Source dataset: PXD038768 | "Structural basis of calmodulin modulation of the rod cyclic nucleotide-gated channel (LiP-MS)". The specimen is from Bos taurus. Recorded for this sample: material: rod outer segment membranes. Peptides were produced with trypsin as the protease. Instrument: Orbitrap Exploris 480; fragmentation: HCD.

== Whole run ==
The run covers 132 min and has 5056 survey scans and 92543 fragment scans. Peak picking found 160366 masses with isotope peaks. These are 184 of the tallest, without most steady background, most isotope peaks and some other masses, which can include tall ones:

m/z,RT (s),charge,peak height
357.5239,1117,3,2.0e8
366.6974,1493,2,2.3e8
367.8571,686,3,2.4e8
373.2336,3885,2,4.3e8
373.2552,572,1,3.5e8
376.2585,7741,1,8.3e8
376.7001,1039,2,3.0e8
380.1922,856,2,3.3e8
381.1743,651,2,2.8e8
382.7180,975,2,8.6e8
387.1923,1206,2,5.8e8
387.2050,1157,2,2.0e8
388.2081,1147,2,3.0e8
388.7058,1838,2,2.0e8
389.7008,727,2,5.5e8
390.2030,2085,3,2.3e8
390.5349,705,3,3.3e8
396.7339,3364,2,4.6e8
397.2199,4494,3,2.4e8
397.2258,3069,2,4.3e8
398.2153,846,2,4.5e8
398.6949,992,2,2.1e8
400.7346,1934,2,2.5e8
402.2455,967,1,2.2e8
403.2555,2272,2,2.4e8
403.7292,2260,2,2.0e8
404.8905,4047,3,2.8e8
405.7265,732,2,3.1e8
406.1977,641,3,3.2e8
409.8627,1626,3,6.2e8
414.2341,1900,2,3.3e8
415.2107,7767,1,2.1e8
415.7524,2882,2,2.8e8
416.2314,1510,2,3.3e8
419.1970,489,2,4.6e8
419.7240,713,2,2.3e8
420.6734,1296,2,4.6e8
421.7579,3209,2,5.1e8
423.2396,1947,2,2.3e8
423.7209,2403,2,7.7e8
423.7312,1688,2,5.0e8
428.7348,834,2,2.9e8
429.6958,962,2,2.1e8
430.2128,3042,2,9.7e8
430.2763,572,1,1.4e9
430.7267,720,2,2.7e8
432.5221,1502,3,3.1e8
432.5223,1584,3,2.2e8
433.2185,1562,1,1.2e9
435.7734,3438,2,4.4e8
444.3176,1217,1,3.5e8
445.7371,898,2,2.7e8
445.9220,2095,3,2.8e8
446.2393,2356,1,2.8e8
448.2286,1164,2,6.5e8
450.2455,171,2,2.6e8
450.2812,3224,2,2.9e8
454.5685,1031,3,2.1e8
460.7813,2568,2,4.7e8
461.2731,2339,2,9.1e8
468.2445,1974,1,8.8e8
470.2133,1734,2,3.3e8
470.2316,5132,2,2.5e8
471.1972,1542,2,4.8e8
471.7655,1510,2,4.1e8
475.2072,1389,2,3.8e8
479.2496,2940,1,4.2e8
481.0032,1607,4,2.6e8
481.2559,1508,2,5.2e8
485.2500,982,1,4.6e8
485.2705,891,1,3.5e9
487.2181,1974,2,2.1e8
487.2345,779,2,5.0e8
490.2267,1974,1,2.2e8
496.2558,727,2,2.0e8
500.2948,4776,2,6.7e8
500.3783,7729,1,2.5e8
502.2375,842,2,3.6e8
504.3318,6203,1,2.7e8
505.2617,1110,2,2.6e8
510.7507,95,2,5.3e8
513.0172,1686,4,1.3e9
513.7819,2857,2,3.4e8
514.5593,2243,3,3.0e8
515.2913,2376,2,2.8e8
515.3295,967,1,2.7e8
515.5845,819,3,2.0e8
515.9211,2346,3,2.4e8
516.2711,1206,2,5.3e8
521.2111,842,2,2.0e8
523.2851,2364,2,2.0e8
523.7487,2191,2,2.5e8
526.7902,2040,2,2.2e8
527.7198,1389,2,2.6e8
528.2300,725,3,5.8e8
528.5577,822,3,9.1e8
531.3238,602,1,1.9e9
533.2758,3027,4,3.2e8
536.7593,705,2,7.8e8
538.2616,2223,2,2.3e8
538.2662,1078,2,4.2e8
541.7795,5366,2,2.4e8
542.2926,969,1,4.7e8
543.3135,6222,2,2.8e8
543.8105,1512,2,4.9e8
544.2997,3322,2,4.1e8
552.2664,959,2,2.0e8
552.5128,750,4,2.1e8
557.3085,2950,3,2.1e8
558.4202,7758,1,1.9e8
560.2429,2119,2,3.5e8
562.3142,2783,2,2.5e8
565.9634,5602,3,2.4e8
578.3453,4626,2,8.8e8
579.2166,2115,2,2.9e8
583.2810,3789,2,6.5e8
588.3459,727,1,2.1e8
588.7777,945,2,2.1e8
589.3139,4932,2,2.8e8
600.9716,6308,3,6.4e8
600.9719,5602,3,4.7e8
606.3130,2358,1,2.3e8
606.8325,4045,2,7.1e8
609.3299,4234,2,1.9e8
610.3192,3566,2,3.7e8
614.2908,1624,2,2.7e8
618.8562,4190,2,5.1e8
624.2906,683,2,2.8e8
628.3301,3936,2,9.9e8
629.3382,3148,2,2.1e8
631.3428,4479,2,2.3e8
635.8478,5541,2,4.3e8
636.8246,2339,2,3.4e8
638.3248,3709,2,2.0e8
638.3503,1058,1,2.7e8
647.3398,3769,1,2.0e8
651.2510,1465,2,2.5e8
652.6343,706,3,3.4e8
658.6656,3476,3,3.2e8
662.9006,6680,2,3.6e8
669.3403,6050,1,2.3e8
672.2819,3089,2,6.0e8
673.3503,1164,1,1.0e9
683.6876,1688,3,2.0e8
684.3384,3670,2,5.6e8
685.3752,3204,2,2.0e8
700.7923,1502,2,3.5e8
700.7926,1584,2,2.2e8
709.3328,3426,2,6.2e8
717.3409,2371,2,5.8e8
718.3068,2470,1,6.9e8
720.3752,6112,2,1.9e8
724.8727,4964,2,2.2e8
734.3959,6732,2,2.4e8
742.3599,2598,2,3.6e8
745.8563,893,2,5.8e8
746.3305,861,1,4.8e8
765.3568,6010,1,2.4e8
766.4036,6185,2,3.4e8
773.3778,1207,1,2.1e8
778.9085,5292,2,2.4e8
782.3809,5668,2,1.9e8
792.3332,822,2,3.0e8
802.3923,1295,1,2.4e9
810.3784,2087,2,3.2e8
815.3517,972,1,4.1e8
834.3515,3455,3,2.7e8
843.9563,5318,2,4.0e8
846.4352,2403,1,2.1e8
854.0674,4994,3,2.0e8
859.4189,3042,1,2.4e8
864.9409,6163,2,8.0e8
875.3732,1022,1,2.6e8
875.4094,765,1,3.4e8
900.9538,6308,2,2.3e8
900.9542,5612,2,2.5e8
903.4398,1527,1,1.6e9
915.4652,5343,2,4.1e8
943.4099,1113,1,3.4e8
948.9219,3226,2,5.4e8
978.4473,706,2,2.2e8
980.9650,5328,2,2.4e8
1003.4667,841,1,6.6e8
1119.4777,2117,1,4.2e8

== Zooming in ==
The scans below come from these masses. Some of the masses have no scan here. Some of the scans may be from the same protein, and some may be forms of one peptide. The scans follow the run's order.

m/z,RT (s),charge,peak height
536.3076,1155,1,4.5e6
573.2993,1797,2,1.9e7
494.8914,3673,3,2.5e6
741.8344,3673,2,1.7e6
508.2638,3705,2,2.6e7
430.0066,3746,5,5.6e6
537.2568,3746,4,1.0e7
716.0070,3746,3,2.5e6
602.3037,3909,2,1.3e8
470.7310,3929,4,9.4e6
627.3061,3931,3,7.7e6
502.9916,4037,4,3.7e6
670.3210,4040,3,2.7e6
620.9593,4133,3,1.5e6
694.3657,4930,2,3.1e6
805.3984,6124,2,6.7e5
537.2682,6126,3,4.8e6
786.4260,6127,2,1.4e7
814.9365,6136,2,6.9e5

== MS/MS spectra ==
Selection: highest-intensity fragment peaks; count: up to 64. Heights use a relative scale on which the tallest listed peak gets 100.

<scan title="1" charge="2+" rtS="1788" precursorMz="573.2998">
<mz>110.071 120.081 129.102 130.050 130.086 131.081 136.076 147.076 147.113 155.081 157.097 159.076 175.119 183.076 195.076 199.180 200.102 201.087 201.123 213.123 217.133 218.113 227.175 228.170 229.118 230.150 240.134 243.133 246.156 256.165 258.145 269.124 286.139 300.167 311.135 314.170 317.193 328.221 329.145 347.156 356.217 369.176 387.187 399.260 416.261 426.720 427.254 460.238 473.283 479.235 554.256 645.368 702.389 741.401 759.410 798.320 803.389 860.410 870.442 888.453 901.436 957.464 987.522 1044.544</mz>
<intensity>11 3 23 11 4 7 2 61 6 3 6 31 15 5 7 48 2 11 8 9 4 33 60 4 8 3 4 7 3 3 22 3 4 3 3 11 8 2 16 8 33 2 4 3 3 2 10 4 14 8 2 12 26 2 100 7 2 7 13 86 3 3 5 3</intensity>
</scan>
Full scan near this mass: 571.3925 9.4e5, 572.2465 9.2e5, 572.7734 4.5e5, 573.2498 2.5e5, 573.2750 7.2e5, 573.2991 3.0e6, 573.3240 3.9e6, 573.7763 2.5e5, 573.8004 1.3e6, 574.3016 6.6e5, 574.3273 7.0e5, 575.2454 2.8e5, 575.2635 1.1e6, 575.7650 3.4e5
First choice: TGVEGGATGVAAR (prob. 99%)
Source protein: Regulator of G-protein signaling 9-binding protein (RGS9BP, Q8MJG0)
Peaks accounted for:
- 129.10: internal GV-CO
- 131.08: a2
- 157.10: internal GV
- 159.08: b2
- 175.12: y1
- 201.12: internal VE-CO
- 229.12: internal VE
- 230.15: a3
- 240.13: b3-H2O
- 246.16: y2
- 258.15: b3
- 286.14: internal GVE
- 300.17: y3-NH3
- 317.19: y3
- 369.18: b4-H2O
- 387.19: b4
- 416.26: y4
- 473.28: y5
- 554.26: b7-H2O
- 645.37: y7
- 702.39: y8
- 741.40: y9-H2O
- 759.41: y9
- 870.44: y10-H2O
- 888.45: y10
- 987.52: y11
- 1044.54: y12

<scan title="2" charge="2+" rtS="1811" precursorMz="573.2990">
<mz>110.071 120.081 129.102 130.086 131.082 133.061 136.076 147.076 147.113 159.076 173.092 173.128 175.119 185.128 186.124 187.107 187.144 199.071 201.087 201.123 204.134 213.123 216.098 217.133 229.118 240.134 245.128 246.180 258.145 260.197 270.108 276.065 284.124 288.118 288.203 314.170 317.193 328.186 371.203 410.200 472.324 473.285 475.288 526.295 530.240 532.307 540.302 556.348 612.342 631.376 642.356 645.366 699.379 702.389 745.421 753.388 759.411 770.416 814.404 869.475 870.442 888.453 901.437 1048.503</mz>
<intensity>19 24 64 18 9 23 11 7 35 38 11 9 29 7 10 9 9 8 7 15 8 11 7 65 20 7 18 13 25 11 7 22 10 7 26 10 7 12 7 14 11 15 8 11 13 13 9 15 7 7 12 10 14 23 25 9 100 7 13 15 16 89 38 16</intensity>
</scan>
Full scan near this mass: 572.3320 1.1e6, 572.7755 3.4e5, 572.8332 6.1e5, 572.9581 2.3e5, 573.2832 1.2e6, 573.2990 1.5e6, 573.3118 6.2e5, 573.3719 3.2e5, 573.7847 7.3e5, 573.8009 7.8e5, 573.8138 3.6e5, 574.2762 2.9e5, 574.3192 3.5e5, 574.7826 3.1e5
Same precursor as scan 1 and at about the same time. Shared peaks include that scan's b3, y1, y3, y5, y7, y8, y9 and y10.
First choice: TGVEGGATGVAAR (prob. 99%)
Source protein: Regulator of G-protein signaling 9-binding protein (RGS9BP, Q8MJG0)
Peaks accounted for:
- 131.08: a2
- 159.08: b2
- 175.12: y1
- 240.13: b3-H2O
- 258.15: b3
- 317.19: y3
- 371.20: y9-H2O++
- 473.29: y5
- 645.37: y7
- 702.39: y8
- 759.41: y9
- 870.44: y10-H2O
- 888.45: y10

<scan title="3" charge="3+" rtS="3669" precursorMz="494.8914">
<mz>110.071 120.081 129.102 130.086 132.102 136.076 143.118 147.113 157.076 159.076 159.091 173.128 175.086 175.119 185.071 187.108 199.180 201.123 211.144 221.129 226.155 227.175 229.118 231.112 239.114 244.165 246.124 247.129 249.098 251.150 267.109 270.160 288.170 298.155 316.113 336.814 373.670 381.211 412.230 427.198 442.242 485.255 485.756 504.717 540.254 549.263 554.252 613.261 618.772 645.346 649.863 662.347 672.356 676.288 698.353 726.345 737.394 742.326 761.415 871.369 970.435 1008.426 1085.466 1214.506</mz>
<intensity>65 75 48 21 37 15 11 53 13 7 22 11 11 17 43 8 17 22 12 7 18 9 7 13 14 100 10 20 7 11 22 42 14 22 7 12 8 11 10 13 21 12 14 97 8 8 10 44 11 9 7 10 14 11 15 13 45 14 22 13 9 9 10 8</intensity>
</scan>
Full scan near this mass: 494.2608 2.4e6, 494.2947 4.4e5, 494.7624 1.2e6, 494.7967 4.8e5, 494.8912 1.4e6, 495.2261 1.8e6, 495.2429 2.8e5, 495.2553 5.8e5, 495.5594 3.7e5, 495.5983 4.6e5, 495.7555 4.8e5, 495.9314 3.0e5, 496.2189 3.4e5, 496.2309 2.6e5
First choice: HEAHRDFDVEDL (prob. 99%)
Source protein: Regulator of G-protein signaling 9-binding protein (RGS9BP, Q8MJG0)
Peaks accounted for:
- 110.07: immonium H
- 120.08: immonium F
- 132.10: y1
- 229.12: y2-H2O
- 239.11: a2
- 247.13: y2
- 249.10: b2-H2O
- 267.11: b2
- 373.67: b6++
- 504.72: b8++
- 554.25: b9++
- 618.77: b10++
- 676.29: b11++
- 1008.43: b8

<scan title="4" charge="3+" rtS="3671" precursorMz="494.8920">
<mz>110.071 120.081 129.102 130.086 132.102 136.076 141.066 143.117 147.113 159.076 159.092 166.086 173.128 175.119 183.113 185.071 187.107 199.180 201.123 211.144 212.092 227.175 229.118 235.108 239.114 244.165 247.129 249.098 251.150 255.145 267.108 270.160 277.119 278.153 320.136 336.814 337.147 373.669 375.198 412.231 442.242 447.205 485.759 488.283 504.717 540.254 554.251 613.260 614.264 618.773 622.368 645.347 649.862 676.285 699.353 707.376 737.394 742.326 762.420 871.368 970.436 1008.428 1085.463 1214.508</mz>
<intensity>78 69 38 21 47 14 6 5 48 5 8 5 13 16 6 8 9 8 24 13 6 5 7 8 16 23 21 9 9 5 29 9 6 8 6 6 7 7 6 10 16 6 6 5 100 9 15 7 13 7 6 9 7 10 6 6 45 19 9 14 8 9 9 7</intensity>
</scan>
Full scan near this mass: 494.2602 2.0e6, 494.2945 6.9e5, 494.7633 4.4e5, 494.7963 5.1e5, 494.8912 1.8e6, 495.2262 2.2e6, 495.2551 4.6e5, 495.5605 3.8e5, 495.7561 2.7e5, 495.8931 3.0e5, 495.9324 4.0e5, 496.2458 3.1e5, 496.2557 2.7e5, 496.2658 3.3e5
Same precursor as scan 3 and at about the same time. Recurring here: that scan's b6++, b8, b8++, b9++, b10++, b11++, y1 and y2.
First choice: HEAHRDFDVEDL (prob. 99%)
Source protein: Regulator of G-protein signaling 9-binding protein (RGS9BP, Q8MJG0)
Peaks accounted for:
- 110.07: immonium H
- 120.08: immonium F
- 132.10: y1
- 229.12: y2-H2O
- 239.11: a2
- 247.13: y2
- 249.10: b2-H2O
- 267.11: b2
- 320.14: b3-H2O
- 373.67: b6++
- 447.21: b7++
- 504.72: b8++
- 554.25: b9++
- 618.77: b10++
- 676.29: b11++
- 1008.43: b8

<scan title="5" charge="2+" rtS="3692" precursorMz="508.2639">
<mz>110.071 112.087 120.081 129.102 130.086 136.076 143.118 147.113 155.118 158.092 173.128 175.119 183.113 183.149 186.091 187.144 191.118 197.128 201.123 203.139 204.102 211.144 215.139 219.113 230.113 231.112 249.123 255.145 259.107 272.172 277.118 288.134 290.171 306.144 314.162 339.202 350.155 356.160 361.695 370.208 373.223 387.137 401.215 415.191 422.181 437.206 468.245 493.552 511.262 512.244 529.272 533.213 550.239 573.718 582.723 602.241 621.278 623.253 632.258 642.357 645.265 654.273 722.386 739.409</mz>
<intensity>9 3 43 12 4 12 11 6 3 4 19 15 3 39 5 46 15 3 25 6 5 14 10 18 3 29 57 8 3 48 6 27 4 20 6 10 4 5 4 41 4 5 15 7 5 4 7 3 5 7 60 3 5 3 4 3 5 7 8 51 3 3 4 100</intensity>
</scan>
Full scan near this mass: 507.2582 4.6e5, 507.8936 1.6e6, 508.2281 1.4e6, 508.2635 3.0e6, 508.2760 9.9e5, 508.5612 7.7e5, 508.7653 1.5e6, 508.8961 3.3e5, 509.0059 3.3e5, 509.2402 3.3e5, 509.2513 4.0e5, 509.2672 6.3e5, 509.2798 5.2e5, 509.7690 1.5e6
First choice: EFPLQEPR (prob. 99%)
Source protein: Regulator of G-protein signaling 9-binding protein (RGS9BP, Q8MJG0)
Peaks accounted for:
- 112.09: immonium R-NH3
- 120.08: immonium F
- 158.09: y1-NH3
- 175.12: y1
- 183.15: internal PL-CO
- 211.14: internal PL
- 249.12: a2
- 255.15: y2-NH3
- 259.11: b2-H2O
- 272.17: y2
- 277.12: b2
- 339.20: internal PLQ
- 356.16: b3-H2O
- 361.70: y6-NH3++
- 370.21: y6++
- 401.22: y3
- 468.25: internal PLQE
- 511.26: y4-H2O
- 512.24: y4-NH3
- 529.27: y4
- 642.36: y5
- 722.39: y6-NH3
- 739.41: y6

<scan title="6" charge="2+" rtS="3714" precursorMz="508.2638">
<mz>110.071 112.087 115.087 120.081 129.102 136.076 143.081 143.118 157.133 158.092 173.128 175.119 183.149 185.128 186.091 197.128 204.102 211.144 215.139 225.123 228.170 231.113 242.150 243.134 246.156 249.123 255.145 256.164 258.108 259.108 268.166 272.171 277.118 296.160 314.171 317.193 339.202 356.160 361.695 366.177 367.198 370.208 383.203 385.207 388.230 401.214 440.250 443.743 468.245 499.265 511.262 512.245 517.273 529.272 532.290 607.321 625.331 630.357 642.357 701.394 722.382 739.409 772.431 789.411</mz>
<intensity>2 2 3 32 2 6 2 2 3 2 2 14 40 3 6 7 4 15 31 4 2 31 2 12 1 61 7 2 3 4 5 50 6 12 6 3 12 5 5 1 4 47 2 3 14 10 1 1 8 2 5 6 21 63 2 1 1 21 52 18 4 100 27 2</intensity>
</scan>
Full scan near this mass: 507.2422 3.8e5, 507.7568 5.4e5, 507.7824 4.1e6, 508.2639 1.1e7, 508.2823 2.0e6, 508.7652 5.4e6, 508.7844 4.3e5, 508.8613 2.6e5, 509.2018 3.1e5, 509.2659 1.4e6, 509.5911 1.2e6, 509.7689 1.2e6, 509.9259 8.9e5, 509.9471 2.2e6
The same precursor as scan 5 and at about the same time. Recurring here: that scan's b2, y1, y2, y3, y4, y5, y6 and y6++.
First choice: EFPLQEPR (prob. 99%)
Source protein: Regulator of G-protein signaling 9-binding protein (RGS9BP, Q8MJG0)
Peaks accounted for:
- 112.09: immonium R-NH3
- 120.08: immonium F
- 158.09: y1-NH3
- 175.12: y1
- 183.15: internal PL-CO
- 211.14: internal PL
- 242.15: internal LQ
- 249.12: a2
- 255.15: y2-NH3
- 258.11: internal QE
- 259.11: b2-H2O
- 272.17: y2
- 277.12: b2
- 339.20: internal PLQ
- 356.16: b3-H2O
- 361.70: y6-NH3++
- 370.21: y6++
- 383.20: y3-H2O
- 401.21: y3
- 443.74: y7++
- 468.25: internal PLQE
- 511.26: y4-H2O
- 512.25: y4-NH3
- 529.27: y4
- 625.33: y5-NH3
- 642.36: y5
- 722.38: y6-NH3
- 739.41: y6

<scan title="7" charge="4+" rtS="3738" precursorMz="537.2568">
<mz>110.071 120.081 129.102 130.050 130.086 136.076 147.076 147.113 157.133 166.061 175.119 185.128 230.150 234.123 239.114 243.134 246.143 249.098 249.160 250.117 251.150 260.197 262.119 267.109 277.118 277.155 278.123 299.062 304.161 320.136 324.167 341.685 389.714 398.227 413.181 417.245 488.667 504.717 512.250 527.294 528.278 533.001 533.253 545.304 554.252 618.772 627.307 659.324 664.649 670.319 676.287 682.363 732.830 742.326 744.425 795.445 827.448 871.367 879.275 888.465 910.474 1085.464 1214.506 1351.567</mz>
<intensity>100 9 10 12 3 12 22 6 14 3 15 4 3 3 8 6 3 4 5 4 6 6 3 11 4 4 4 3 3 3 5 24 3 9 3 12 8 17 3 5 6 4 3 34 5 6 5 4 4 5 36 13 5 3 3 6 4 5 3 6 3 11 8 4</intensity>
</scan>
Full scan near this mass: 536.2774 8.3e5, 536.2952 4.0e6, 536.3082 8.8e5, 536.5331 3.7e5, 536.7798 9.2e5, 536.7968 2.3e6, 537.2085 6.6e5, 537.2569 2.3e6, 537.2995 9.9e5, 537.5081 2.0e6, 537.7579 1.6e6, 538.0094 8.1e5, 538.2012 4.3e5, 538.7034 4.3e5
Relative to scan 4, the neutral mass is about 663.34 Da heavier. The peaks in common include that scan's b2, b8++, b9++, b10++ and b11++. Shifted by that mass: that scan's y1 to 795.45 (y6 here), y2 to 910.47 (y7 here).
First choice: HEAHRDFDVEDLHQLER (prob. 99%)
Source protein: Regulator of G-protein signaling 9-binding protein (RGS9BP, Q8MJG0)
Peaks accounted for:
- 110.07: immonium H
- 120.08: immonium F
- 175.12: y1
- 239.11: a2
- 243.13: internal LE
- 249.10: b2-H2O
- 251.15: internal LH
- 267.11: b2
- 304.16: y2
- 320.14: b3-H2O
- 341.69: y5++
- 389.71: y6-NH3++
- 398.23: y6++
- 417.25: y3
- 504.72: b8++
- 527.29: y4-H2O
- 528.28: y4-NH3
- 533.00: precursor-NH3++++
- 533.25: precursor-NH3++++ isotope
- 545.30: y4
- 554.25: b9++
- 618.77: b10++
- 627.31: y10++
- 670.32: y16+++
- 676.29: b11++
- 682.36: y5
- 732.83: b12++
- 795.45: y6
- 910.47: y7
- 1351.57: b11

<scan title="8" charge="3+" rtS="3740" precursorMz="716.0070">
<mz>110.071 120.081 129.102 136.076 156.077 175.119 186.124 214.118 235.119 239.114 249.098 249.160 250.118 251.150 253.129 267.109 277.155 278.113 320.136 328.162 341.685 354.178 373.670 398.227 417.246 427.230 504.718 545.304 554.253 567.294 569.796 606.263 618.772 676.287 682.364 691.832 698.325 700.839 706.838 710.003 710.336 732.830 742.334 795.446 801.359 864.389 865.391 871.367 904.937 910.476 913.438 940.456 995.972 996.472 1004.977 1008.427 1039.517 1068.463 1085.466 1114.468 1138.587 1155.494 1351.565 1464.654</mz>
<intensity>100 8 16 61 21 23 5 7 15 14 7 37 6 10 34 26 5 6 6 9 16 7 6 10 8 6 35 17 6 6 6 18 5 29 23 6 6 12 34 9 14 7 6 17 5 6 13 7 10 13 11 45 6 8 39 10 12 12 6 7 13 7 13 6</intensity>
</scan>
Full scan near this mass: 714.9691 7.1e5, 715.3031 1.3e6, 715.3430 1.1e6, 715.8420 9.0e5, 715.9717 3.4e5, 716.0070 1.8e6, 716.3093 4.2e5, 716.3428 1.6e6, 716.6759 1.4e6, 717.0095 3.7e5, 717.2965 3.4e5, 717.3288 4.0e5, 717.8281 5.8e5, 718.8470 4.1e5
The same neutral mass as scan 7, at another charge and at about the same time. Recurring here: scan 7's y1, y3, y4, y5, y5++, y6, y6++ and y7.
First choice: HEAHRDFDVEDLHQLER (prob. 99%)
Source protein: Regulator of G-protein signaling 9-binding protein (RGS9BP, Q8MJG0)
Peaks accounted for:
- 110.07: immonium H
- 120.08: immonium F
- 175.12: y1
- 239.11: a2
- 249.10: b2-H2O
- 251.15: internal LH
- 267.11: b2
- 320.14: b3-H2O
- 341.69: y5++
- 373.67: b6++
- 398.23: y6++
- 417.25: y3
- 504.72: b8++
- 545.30: y4
- 554.25: b9++
- 569.80: y9++
- 618.77: b10++
- 676.29: b11++
- 682.36: y5
- 691.83: y11-H2O++
- 700.84: y11++
- 710.00: precursor-H2O+++
- 710.34: precursor-NH3+++
- 732.83: b12++
- 795.45: y6
- 801.36: b13++
- 865.39: b14++
- 904.94: y14++
- 910.48: y7
- 940.46: y15++
- 995.97: y16-H2O++
- 996.47: y16-NH3++
- 1004.98: y16++
- 1008.43: b8
- 1039.52: y8
- 1138.59: y9
- 1351.57: b11
- 1464.65: b12

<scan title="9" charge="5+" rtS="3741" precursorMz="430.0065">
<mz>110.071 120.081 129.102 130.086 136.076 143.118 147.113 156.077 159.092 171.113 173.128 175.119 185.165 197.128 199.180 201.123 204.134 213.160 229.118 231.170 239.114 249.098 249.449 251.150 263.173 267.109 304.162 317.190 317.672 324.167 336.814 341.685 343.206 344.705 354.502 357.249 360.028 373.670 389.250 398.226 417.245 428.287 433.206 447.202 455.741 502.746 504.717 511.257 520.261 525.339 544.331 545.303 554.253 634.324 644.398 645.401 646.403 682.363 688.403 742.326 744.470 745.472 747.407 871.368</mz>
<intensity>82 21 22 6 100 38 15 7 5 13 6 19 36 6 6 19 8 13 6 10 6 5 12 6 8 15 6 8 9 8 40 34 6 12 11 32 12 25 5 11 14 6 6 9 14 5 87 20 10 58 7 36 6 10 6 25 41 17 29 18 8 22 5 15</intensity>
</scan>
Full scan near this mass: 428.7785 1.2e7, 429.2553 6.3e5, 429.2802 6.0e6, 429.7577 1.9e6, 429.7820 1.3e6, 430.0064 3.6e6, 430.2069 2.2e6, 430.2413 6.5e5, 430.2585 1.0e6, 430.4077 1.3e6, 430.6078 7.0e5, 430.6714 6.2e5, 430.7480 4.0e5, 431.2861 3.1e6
The same neutral mass as scan 7, in a different charge state and at about the same time. Shared peaks include scan 7's b9++, y1, y2, y3, y4, y5, y5++ and y6++.
First choice: HEAHRDFDVEDLHQLER (prob. 99%)
Source protein: Regulator of G-protein signaling 9-binding protein (RGS9BP, Q8MJG0)
Peaks accounted for:
- 110.07: immonium H
- 120.08: immonium F
- 175.12: y1
- 201.12: internal VE-CO
- 229.12: internal VE
- 239.11: a2
- 249.10: b2-H2O
- 249.45: b6+++
- 251.15: internal LH
- 267.11: b2
- 304.16: y2
- 336.81: b8+++
- 341.69: y5++
- 373.67: b6++
- 398.23: y6++
- 417.25: y3
- 447.20: b7++
- 455.74: y7++
- 504.72: b8++
- 511.26: y8-H2O++
- 520.26: y8++
- 545.30: y4
- 554.25: b9++
- 682.36: y5

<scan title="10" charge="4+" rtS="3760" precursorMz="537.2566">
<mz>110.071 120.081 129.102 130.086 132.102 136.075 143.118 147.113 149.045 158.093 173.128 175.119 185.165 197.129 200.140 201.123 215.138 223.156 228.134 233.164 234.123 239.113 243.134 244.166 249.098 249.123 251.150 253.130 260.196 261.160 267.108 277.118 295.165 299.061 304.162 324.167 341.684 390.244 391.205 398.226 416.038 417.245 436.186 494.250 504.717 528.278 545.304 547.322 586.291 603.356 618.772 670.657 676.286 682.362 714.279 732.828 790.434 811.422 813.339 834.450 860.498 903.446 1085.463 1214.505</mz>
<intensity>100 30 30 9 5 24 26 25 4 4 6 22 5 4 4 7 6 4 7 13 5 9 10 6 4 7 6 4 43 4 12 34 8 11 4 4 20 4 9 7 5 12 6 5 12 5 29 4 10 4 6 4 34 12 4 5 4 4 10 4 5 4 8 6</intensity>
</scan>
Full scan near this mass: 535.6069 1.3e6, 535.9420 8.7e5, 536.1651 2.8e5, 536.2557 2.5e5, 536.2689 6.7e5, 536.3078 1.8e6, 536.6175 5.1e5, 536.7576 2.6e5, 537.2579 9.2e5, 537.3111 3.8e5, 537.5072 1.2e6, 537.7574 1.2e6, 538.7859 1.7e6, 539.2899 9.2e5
The same precursor as scan 7 and at about the same time. Shared peaks include scan 7's b12++, y1, y2, y3, y4, y5, y5++ and y6++.
First choice: HEAHRDFDVEDLHQLER (prob. 99%)
Source protein: Regulator of G-protein signaling 9-binding protein (RGS9BP, Q8MJG0)
Peaks accounted for:
- 110.07: immonium H
- 120.08: immonium F
- 158.09: y1-NH3
- 175.12: y1
- 215.14: internal LE-CO
- 223.16: internal LH-CO
- 239.11: a2
- 243.13: internal LE
- 249.10: b2-H2O
- 251.15: internal LH
- 267.11: b2
- 304.16: y2
- 341.68: y5++
- 398.23: y6++
- 417.25: y3
- 494.25: internal EAHR
- 504.72: b8++
- 528.28: y4-NH3
- 545.30: y4
- 618.77: b10++
- 676.29: b11++
- 682.36: y5
- 732.83: b12++

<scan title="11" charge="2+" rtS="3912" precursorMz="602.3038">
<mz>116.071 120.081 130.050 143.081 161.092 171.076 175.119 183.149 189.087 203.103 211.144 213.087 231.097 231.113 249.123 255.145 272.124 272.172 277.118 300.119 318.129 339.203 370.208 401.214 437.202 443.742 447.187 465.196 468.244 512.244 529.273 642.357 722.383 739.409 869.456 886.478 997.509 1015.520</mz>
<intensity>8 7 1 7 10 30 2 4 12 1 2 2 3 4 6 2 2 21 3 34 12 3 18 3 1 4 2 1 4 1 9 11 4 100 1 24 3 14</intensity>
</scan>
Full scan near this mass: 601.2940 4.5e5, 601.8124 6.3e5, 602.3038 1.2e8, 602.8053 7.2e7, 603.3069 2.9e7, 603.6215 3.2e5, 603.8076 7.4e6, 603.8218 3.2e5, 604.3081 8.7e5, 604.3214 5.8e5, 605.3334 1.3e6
Compared with scan 5, this peptide measures about 188.08 Da heavier. The peaks in common include that scan's y1, y2, y3, y4, y5, y6 and y6++. Shifted by that mass: that scan's b2 to 465.20 (b4 here).
First choice: STEFPLQEPR (prob. 99%)
Source protein: Regulator of G-protein signaling 9-binding protein (RGS9BP, Q8MJG0)
Peaks accounted for:
- 120.08: immonium F
- 161.09: a2
- 171.08: b2-H2O
- 175.12: y1
- 183.15: internal PL-CO
- 189.09: b2
- 203.10: internal TE-CO
- 211.14: internal PL
- 213.09: internal TE-H2O
- 231.10: internal TE
- 249.12: internal EF-CO
- 255.15: y2-NH3
- 272.17: y2
- 277.12: internal EF
- 300.12: b3-H2O
- 318.13: b3
- 339.20: internal PLQ
- 370.21: y6++
- 401.21: y3
- 437.20: a4
- 443.74: y7++
- 447.19: b4-H2O
- 465.20: b4
- 468.24: internal PLQE
- 512.24: y4-NH3
- 529.27: y4
- 642.36: y5
- 722.38: y6-NH3
- 739.41: y6
- 869.46: y7-NH3
- 886.48: y7
- 997.51: y8-H2O
- 1015.52: y8

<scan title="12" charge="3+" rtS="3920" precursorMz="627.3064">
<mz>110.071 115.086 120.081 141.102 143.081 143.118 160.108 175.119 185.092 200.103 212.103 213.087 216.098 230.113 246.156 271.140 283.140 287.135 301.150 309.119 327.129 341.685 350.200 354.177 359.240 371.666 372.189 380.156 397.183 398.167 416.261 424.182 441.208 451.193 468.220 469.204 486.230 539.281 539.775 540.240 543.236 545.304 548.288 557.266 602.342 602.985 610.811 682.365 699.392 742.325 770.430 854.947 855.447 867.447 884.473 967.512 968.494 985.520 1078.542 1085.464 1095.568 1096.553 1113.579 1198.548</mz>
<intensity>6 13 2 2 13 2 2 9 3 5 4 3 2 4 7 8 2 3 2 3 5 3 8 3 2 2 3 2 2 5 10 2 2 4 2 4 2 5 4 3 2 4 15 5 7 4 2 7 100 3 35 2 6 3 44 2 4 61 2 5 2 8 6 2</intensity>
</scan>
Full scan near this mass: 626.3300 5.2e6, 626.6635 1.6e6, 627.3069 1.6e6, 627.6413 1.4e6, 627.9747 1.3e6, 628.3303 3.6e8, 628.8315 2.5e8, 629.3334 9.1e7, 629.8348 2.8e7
Relative to scan 9, this peptide measures about 266.10 Da lighter. The peaks in common include that scan's y1, y4, y5 and y5++. Shifted by that mass, divided by the ion's charge: that scan's b8++ to 371.67 (b6++ here).
First choice: AHRDFDVEDLHQLER (prob. 80%)
Source protein: Regulator of G-protein signaling 9-binding protein (RGS9BP, Q8MJG0), if the peptide is right
Peaks accounted for:
- 110.07: immonium H
- 120.08: immonium F
- 175.12: y1
- 287.14: y2-NH3
- 341.69: y5++
- 371.67: b6++
- 543.24: b9++
- 545.30: y4
- 682.37: y5
- 742.33: b6
- 1085.46: b9
- 1198.55: b10

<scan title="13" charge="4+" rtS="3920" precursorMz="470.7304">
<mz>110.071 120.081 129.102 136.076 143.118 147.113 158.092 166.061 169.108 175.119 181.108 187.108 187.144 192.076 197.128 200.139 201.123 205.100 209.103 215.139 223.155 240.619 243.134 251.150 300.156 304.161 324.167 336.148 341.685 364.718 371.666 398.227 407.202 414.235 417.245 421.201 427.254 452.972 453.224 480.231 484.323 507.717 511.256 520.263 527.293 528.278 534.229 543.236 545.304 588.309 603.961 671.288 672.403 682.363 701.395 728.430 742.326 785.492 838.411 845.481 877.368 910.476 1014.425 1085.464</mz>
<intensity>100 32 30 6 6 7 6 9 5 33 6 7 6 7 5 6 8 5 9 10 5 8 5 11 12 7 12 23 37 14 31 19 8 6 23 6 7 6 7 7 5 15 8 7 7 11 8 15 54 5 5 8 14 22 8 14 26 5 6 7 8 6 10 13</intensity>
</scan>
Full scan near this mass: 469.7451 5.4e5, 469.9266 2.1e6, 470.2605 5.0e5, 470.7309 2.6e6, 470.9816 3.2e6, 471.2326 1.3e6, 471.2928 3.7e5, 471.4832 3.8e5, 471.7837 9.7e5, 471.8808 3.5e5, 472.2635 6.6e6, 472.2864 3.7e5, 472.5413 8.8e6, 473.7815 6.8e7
Against scan 9, the neutral mass is about 266.10 Da lighter. Shared peaks include scan 9's y1, y2, y3, y4, y5, y5++, y6++ and y8++. Moved by the same mass, divided by the ion's charge: that scan's b6++ to 240.62 (b4++ here), b8++ to 371.67 (b6++ here), b9++ to 421.20 (b7++ here).
First choice: AHRDFDVEDLHQLER (prob. 99%)
Source protein: Regulator of G-protein signaling 9-binding protein (RGS9BP, Q8MJG0)
Peaks accounted for:
- 110.07: immonium H
- 120.08: immonium F
- 158.09: y1-NH3
- 175.12: y1
- 181.11: a2
- 209.10: b2
- 215.14: internal LE-CO
- 223.16: internal LH-CO
- 240.62: b4++
- 243.13: internal LE
- 251.15: internal LH
- 304.16: y2
- 341.69: y5++
- 371.67: b6++
- 398.23: y6++
- 417.25: y3
- 421.20: b7++
- 452.97: y14++++
- 453.22: y14++++ isotope
- 480.23: b4
- 511.26: y8-H2O++
- 520.26: y8++
- 527.29: y4-H2O
- 528.28: y4-NH3
- 534.23: b9-H2O++
- 543.24: b9++
- 545.30: y4
- 682.36: y5
- 742.33: b6
- 910.48: y7
- 1085.46: b9

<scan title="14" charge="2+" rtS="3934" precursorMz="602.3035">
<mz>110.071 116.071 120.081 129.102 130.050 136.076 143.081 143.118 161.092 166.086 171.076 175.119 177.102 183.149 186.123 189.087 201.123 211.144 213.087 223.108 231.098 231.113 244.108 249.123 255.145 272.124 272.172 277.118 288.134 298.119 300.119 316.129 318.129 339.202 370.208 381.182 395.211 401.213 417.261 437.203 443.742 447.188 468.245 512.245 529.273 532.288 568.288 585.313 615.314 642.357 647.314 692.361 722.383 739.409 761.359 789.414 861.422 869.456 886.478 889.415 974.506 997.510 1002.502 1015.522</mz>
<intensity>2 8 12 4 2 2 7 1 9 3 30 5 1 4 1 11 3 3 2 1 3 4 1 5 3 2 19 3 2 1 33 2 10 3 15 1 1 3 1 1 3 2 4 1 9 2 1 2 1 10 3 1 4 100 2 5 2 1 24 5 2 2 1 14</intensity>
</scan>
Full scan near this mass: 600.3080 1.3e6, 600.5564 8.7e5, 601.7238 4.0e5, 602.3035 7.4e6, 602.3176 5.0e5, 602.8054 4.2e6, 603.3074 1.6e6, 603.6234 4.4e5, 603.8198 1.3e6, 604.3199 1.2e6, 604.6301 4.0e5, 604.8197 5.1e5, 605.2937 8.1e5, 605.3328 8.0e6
The same precursor as scan 11 and at about the same time. The peaks in common include scan 11's y3, y4, y5, y6, y6++, y7, y7++ and y8.
First choice: STEFPLQEPR (prob. 99%)
Source protein: Regulator of G-protein signaling 9-binding protein (RGS9BP, Q8MJG0)
Peaks accounted for:
- 120.08: immonium F
- 161.09: a2
- 171.08: b2-H2O
- 175.12: y1
- 183.15: internal PL-CO
- 189.09: b2
- 211.14: internal PL
- 213.09: internal TE-H2O
- 231.10: internal TE
- 249.12: internal EF-CO
- 255.15: y2-NH3
- 272.17: y2
- 277.12: internal EF
- 300.12: b3-H2O
- 318.13: b3
- 339.20: internal PLQ
- 370.21: y6++
- 401.21: y3
- 443.74: y7++
- 447.19: b4-H2O
- 468.25: internal PLQE
- 512.25: y4-NH3
- 529.27: y4
- 642.36: y5
- 722.38: y6-NH3
- 739.41: y6
- 869.46: y7-NH3
- 886.48: y7
- 997.51: y8-H2O
- 1015.52: y8

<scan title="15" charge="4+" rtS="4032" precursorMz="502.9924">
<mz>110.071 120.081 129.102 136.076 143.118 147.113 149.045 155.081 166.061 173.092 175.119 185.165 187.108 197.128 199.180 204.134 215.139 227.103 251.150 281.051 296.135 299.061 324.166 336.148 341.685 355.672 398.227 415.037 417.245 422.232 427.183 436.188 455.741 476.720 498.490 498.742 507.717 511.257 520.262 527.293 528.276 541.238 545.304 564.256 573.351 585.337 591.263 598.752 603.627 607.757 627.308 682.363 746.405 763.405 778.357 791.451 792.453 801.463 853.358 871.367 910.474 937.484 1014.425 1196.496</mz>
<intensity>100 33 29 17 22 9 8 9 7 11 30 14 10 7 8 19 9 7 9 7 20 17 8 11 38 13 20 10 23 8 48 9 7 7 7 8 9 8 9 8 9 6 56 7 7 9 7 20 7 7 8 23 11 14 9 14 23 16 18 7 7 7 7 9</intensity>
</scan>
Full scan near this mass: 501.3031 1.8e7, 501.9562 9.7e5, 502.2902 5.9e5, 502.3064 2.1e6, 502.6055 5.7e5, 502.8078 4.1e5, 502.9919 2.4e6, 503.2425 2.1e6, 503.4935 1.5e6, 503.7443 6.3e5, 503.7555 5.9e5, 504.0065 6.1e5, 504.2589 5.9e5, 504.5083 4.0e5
Compared with scan 13, the neutral mass is about 129.05 Da heavier. Shared peaks include that scan's y1, y3, y4, y5, y5++, y6++, y7 and y8++. Shifted by that mass, divided by the ion's charge: scan 13's b6 to 871.37 (b7 here), b6++ to 436.19 (b7++ here), b9++ to 607.76 (b10++ here).
First choice: EAHRDFDVEDLHQLER (prob. 99%)
Source protein: Regulator of G-protein signaling 9-binding protein (RGS9BP, Q8MJG0)
Peaks accounted for:
- 110.07: immonium H
- 120.08: immonium F
- 173.09: a2
- 175.12: y1
- 251.15: internal LH
- 296.14: b5-H2O++
- 341.69: y5++
- 398.23: y6++
- 417.25: y3
- 427.18: b7-H2O++
- 436.19: b7++
- 455.74: y7++
- 476.72: b8-H2O++
- 498.49: precursor-H2O++++
- 498.74: precursor-H2O++++ isotope
- 511.26: y8-H2O++
- 520.26: y8++
- 527.29: y4-H2O
- 528.28: y4-NH3
- 541.24: b9-H2O++
- 545.30: y4
- 591.26: b5-H2O
- 598.75: b10-H2O++
- 603.63: y14+++
- 607.76: b10++
- 627.31: y10++
- 682.36: y5
- 853.36: b7-H2O
- 871.37: b7
- 910.47: y7
- 1196.50: b10-H2O

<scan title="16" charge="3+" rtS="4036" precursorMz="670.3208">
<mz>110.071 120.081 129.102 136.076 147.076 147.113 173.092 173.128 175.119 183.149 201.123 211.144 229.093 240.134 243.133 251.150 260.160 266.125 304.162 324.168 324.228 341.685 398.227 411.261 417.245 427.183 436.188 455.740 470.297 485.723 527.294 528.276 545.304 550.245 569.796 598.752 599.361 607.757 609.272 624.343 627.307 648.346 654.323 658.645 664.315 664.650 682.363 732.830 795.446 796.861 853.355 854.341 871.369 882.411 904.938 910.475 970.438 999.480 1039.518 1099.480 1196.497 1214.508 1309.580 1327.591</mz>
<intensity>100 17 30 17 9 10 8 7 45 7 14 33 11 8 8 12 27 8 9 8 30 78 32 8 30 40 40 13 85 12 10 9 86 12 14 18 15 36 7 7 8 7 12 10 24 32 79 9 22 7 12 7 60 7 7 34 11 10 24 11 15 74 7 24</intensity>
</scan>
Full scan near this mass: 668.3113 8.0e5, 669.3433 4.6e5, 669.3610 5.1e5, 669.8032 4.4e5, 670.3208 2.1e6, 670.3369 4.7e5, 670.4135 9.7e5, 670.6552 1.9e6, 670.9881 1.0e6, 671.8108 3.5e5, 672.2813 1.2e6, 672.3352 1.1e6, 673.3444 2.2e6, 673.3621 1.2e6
Same neutral mass as scan 15, at another charge and at about the same time. The peaks in common include that scan's y3, y4, y5, y5++, y6++, y7, y7++ and y10++.
First choice: EAHRDFDVEDLHQLER (prob. 99%)
Source protein: Regulator of G-protein signaling 9-binding protein (RGS9BP, Q8MJG0)
Peaks accounted for:
- 110.07: immonium H
- 120.08: immonium F
- 173.09: a2
- 175.12: y1
- 243.13: internal LE
- 251.15: internal LH
- 266.13: internal HQ
- 304.16: y2
- 341.69: y5++
- 398.23: y6++
- 417.25: y3
- 427.18: b7-H2O++
- 436.19: b7++
- 455.74: y7++
- 485.72: b8++
- 527.29: y4-H2O
- 528.28: y4-NH3
- 545.30: y4
- 550.25: b9++
- 569.80: y9++
- 598.75: b10-H2O++
- 607.76: b10++
- 609.27: b5
- 627.31: y10++
- 664.32: precursor-H2O+++
- 664.65: precursor-NH3+++
- 682.36: y5
- 732.83: b12++
- 795.45: y6
- 796.86: b13++
- 853.36: b7-H2O
- 854.34: b7-NH3
- 871.37: b7
- 904.94: y14++
- 910.48: y7
- 970.44: b8
- 1039.52: y8
- 1099.48: b9
- 1196.50: b10-H2O
- 1214.51: b10
- 1309.58: b11-H2O
- 1327.59: b11

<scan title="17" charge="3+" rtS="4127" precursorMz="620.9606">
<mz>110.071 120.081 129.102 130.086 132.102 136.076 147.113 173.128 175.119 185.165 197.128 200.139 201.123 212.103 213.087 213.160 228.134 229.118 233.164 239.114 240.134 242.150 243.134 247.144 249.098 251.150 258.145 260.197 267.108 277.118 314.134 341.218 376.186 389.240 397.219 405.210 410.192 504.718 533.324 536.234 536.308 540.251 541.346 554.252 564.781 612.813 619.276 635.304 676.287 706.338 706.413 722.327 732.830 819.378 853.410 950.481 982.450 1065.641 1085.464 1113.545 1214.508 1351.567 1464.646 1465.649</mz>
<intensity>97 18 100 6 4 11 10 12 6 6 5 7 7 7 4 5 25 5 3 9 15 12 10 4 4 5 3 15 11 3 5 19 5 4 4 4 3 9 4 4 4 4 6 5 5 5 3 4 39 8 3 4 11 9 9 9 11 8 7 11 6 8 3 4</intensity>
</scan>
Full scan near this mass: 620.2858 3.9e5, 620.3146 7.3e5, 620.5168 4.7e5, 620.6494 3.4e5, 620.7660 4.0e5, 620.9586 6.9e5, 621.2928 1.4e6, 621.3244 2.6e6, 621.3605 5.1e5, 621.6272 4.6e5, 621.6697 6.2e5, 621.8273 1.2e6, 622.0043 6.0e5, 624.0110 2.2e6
Relative to scan 9, this peptide measures about 285.14 Da lighter. The peaks in common include scan 9's b2, b8++ and b9++. Shifted by that mass: scan 9's y5 to 397.22 (y3 here).
First choice: HEAHRDFDVEDLHQL (prob. 70%)
Source protein: Regulator of G-protein signaling 9-binding protein (RGS9BP, Q8MJG0), if the peptide is right
Peaks accounted for:
- 110.07: immonium H
- 120.08: immonium F
- 132.10: y1
- 239.11: a2
- 242.15: y2-H2O
- 243.13: y2-NH3
- 247.14: y4-NH3++
- 249.10: b2-H2O
- 267.11: b2
- 397.22: y3
- 504.72: b8++
- 554.25: b9++
- 676.29: b11++
- 732.83: b12++
- 1351.57: b11
- 1464.65: b12
- 1465.65: b12 isotope

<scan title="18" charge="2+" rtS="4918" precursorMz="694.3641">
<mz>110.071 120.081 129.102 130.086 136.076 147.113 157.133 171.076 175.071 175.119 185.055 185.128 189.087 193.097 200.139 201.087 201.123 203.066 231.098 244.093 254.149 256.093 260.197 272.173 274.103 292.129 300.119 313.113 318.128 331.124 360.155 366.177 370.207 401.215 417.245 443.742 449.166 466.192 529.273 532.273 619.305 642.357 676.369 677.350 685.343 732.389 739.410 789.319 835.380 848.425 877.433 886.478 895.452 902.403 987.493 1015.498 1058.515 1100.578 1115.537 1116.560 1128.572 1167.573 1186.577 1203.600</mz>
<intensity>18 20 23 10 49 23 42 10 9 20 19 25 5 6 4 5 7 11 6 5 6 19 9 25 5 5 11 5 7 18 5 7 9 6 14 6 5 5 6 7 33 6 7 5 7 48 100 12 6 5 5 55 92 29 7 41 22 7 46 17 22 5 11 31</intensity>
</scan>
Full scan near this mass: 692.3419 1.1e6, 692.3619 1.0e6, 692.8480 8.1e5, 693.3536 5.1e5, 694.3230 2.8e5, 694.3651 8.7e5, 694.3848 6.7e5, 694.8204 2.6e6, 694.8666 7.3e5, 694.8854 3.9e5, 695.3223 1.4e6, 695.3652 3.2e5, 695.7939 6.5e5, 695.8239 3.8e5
Against scan 11, the neutral mass is about 184.12 Da heavier. Shared peaks include scan 11's y2, y3, y4, y5, y6, y6++, y7 and y7++.
First choice: ALSTEFPLQEPR (prob. 99%)
Source protein: Regulator of G-protein signaling 9-binding protein (RGS9BP, Q8MJG0)
Peaks accounted for:
- 120.08: immonium F
- 157.13: a2
- 175.12: y1
- 185.13: b2
- 254.15: b3-H2O
- 272.17: y2
- 300.12: internal STE-H2O
- 318.13: internal STE
- 370.21: y6++
- 401.22: y3
- 443.74: y7++
- 529.27: y4
- 642.36: y5
- 739.41: y6
- 886.48: y7
- 1116.56: b10
- 1186.58: y10-NH3
- 1203.60: y10

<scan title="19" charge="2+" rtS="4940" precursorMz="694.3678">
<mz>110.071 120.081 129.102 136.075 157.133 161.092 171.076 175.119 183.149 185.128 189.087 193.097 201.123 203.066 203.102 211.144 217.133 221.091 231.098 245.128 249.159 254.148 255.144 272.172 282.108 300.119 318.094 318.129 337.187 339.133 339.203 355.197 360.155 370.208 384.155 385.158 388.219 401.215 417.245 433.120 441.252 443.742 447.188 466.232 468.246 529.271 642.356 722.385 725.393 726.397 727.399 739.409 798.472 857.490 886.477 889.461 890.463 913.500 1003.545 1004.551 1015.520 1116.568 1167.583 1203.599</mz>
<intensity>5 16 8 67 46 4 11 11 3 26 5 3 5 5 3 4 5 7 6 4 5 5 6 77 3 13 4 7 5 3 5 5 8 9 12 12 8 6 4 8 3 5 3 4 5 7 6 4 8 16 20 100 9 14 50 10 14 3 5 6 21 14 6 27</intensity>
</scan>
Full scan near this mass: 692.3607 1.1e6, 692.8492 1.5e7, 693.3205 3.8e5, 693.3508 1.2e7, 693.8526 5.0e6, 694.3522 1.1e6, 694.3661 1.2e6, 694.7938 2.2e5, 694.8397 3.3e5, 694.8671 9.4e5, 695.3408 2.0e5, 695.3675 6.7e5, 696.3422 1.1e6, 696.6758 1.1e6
The same precursor as scan 18 and at about the same time. Recurring here: scan 18's y3, y4, y5, y6, y6++, y7, y7++ and y10.
First choice: ALSTEFPLQEPR (prob. 99%)
Source protein: Regulator of G-protein signaling 9-binding protein (RGS9BP, Q8MJG0)
Peaks accounted for:
- 120.08: immonium F
- 157.13: a2
- 161.09: internal ST-CO
- 171.08: internal ST-H2O
- 175.12: y1
- 183.15: internal PL-CO
- 185.13: b2
- 189.09: internal ST
- 201.12: internal LS
- 203.10: internal TE-CO
- 211.14: internal PL
- 217.13: internal FP-CO
- 231.10: internal TE
- 245.13: internal FP
- 254.15: b3-H2O
- 255.14: y2-NH3
- 272.17: y2
- 300.12: internal STE-H2O
- 318.13: internal STE
- 339.20: internal PLQ
- 355.20: b4-H2O
- 370.21: y6++
- 401.22: y3
- 443.74: y7++
- 468.25: internal PLQE
- 529.27: y4
- 642.36: y5
- 722.39: y6-NH3
- 739.41: y6
- 886.48: y7
- 1015.52: y8
- 1203.60: y10

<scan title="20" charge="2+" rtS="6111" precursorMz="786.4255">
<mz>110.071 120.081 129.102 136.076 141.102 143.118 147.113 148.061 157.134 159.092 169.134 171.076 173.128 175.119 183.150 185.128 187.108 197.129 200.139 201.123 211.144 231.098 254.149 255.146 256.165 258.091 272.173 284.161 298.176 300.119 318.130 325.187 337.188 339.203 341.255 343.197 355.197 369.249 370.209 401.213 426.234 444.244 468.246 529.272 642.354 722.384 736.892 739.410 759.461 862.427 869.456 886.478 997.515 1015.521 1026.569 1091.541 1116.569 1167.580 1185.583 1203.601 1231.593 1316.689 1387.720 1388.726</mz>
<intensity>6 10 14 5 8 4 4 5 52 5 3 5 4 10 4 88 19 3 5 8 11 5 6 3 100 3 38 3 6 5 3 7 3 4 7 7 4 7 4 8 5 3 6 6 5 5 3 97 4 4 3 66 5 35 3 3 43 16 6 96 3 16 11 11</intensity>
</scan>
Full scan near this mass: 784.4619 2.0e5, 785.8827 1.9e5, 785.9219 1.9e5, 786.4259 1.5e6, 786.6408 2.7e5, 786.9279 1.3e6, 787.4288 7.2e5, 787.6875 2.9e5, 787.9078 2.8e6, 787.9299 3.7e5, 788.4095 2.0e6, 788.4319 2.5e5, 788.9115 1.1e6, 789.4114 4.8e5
Against scan 19, this peptide measures about 184.12 Da heavier. The peaks in common include scan 19's y2, y3, y4, y5, y6, y7, y8 and y10.
First choice: ALALSTEFPLQEPR (prob. 99%)
Source protein: Regulator of G-protein signaling 9-binding protein (RGS9BP, Q8MJG0)
Peaks accounted for:
- 120.08: immonium F
- 157.13: a2
- 173.13: internal LS-CO
- 175.12: y1
- 183.15: internal PL-CO
- 185.13: b2
- 201.12: internal LS
- 211.14: internal PL
- 231.10: internal TE
- 255.15: y2-NH3
- 256.17: b3
- 272.17: y2
- 300.12: internal STE-H2O
- 318.13: internal STE
- 339.20: internal PLQ
- 341.26: a4
- 369.25: b4
- 401.21: y3
- 468.25: internal PLQE
- 529.27: y4
- 642.35: y5
- 722.38: y6-NH3
- 739.41: y6
- 869.46: y7-NH3
- 886.48: y7
- 997.52: y8-H2O
- 1015.52: y8
- 1116.57: y9
- 1185.58: y10-H2O
- 1203.60: y10
- 1316.69: y11
- 1387.72: y12
- 1388.73: y12 isotope

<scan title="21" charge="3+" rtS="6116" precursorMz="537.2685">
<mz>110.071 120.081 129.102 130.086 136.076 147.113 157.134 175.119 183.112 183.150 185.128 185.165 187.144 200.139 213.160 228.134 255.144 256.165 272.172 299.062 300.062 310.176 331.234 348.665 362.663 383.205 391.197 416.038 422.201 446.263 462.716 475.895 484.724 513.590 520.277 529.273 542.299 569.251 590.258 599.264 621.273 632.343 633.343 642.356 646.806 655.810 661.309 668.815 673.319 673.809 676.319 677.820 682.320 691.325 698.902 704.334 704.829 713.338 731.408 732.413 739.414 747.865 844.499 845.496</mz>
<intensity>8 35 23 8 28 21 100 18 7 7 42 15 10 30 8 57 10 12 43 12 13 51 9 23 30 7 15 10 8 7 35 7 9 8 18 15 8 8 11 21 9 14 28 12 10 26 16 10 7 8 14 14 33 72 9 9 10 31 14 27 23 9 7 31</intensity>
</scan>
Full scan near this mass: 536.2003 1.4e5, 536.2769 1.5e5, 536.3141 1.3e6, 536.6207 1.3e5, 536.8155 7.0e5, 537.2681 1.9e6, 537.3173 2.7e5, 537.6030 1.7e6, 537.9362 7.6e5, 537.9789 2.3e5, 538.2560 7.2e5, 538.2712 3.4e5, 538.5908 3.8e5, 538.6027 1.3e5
Compared with scan 20, this peptide measures about 37.95 Da heavier. The peaks in common include scan 20's b2, b3, y1, y2, y4, y5 and y6.
First choice: ALALSTEFPLQEPR, carrying a calcium ion in place of two protons (+37.947 Da) at an undetermined site (prob. 90%)
Source protein: Regulator of G-protein signaling 9-binding protein (RGS9BP, Q8MJG0)
Peaks accounted for:
- 120.08: immonium F
- 157.13: a2
- 175.12: y1
- 185.13: b2
- 255.14: y2-NH3
- 256.17: b3
- 272.17: y2
- 383.21: y3-H2O
- 475.90: y12+++
- 513.59: y13+++
- 529.27: y4
- 569.25: y9-NH3++
- 621.27: y10++
- 642.36: y5
- 668.82: y11-H2O++
- 677.82: y11++
- 704.33: y12-H2O++
- 704.83: y12-NH3++
- 713.34: y12++
- 739.41: y6

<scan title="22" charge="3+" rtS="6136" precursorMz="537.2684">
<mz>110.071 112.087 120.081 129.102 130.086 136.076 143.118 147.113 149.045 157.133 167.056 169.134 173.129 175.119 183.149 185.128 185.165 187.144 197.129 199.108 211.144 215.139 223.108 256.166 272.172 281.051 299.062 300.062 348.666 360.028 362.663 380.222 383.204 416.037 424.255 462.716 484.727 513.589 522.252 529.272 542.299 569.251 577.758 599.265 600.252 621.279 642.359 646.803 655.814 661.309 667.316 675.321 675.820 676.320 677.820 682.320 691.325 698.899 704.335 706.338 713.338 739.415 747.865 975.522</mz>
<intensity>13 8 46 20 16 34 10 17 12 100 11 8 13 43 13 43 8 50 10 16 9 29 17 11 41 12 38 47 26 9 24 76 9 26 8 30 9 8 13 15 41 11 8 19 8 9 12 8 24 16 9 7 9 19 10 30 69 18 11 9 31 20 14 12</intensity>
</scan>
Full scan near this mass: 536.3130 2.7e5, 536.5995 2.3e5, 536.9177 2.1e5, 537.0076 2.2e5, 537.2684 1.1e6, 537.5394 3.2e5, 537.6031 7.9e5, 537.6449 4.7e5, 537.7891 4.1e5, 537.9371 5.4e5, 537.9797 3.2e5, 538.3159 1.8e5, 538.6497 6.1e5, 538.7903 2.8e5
Same precursor as scan 21 and at about the same time. Recurring here: that scan's y2, y4, y5, y6, y10++, y11++, y12++ and y13+++.
First choice: ALALSTEFPLQEPR with a calcium ion in place of two protons (+37.947 Da); the site is not settled (prob. 90%)
Source protein: Regulator of G-protein signaling 9-binding protein (RGS9BP, Q8MJG0)
Peaks accounted for:
- 112.09: immonium R-NH3
- 120.08: immonium F
- 157.13: a2
- 175.12: y1
- 185.13: b2
- 256.17: b3
- 272.17: y2
- 383.20: y3-H2O
- 513.59: y13+++
- 529.27: y4
- 569.25: y9-NH3++
- 577.76: y9++
- 621.28: y10++
- 642.36: y5
- 677.82: y11++
- 704.34: y12-H2O++
- 713.34: y12++
- 739.42: y6

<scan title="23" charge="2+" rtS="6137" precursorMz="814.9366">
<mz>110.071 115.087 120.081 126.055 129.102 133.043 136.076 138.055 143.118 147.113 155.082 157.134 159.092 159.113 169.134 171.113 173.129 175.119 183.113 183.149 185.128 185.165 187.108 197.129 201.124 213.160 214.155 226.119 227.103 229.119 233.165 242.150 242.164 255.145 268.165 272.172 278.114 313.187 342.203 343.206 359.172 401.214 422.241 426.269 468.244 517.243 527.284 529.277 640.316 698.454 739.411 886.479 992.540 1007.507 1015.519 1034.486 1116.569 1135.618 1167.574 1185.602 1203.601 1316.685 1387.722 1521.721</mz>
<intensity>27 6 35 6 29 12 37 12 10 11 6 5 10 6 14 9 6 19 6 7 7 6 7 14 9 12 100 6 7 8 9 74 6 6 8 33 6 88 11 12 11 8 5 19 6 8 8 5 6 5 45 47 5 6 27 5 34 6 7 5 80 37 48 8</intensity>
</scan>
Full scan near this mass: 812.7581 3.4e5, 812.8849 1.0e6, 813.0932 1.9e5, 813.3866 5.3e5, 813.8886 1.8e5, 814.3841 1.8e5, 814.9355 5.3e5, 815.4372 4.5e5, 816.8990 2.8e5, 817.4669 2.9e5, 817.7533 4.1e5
Against scan 20, the neutral mass is about 57.02 Da heavier. Shared peaks include scan 20's y4, y6, y7, y8, y9, y10, y11 and y12. Moved by the same mass: that scan's b2 to 242.15, b3 to 313.19, b4 to 426.27.
First choice: (+57.02)-ALALSTEFPLQEPR (prob. 70%)
Source protein: Regulator of G-protein signaling 9-binding protein (RGS9BP, Q8MJG0), if the peptide is right
Peaks accounted for:
- 120.08: immonium F
- 157.13: internal LA-CO
- 173.13: internal LS-CO
- 175.12: y1
- 183.11: internal LS-H2O
- 185.13: internal LA
- 201.12: internal LS
- 214.16: a2
- 227.10: internal EP
- 242.15: b2
- 255.15: y2-NH3
- 272.17: y2
- 313.19: b3
- 401.21: y3
- 426.27: b4
- 468.24: internal PLQE
- 529.28: y4
- 739.41: y6
- 886.48: y7
- 1015.52: y8
- 1116.57: y9
- 1203.60: y10
- 1316.69: y11
- 1387.72: y12

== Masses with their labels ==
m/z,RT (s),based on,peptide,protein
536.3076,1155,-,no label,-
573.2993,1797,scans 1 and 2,TGVEGGATGVAAR,RGS9BP
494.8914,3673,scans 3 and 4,HEAHRDFDVEDL,RGS9BP
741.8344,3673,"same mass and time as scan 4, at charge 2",HEAHRDFDVEDL,RGS9BP
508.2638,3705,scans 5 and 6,EFPLQEPR,RGS9BP
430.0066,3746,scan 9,HEAHRDFDVEDLHQLER,RGS9BP
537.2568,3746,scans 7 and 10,HEAHRDFDVEDLHQLER,RGS9BP
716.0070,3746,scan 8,HEAHRDFDVEDLHQLER,RGS9BP
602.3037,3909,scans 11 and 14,STEFPLQEPR,RGS9BP
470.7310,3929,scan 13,AHRDFDVEDLHQLER,RGS9BP
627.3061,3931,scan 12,AHRDFDVEDLHQLER (uncertain),"RGS9BP, if the peptide is right"
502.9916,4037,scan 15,EAHRDFDVEDLHQLER,RGS9BP
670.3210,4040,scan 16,EAHRDFDVEDLHQLER,RGS9BP
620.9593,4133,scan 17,HEAHRDFDVEDLHQL (uncertain),"RGS9BP, if the peptide is right"
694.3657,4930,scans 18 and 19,ALSTEFPLQEPR,RGS9BP
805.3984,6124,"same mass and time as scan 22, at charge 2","ALALSTEFPLQEPR, carrying a calcium ion in place of two protons (+37.947 Da) at an undetermined site",RGS9BP
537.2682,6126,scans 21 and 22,"ALALSTEFPLQEPR and a calcium ion in place of two protons (+37.947 Da), position not fixed by the fragments",RGS9BP
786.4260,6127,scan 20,ALALSTEFPLQEPR,RGS9BP
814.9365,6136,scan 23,(+57.02)-ALALSTEFPLQEPR (uncertain),"RGS9BP, if the peptide is right"

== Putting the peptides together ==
- Scans 1, 2, 3, 4, 5, 6, 7, 8, 9, 10, 11, 13, 14, 15, 16, 18, 19, 20, 21 and 22: 9 peptides of Regulator of G-protein signaling 9-binding protein (RGS9BP, Q8MJG0). These scans cover residues 96-109, 115-127 and 136-152 of its 237 residues. Scans 12, 17 and 23 may belong here too.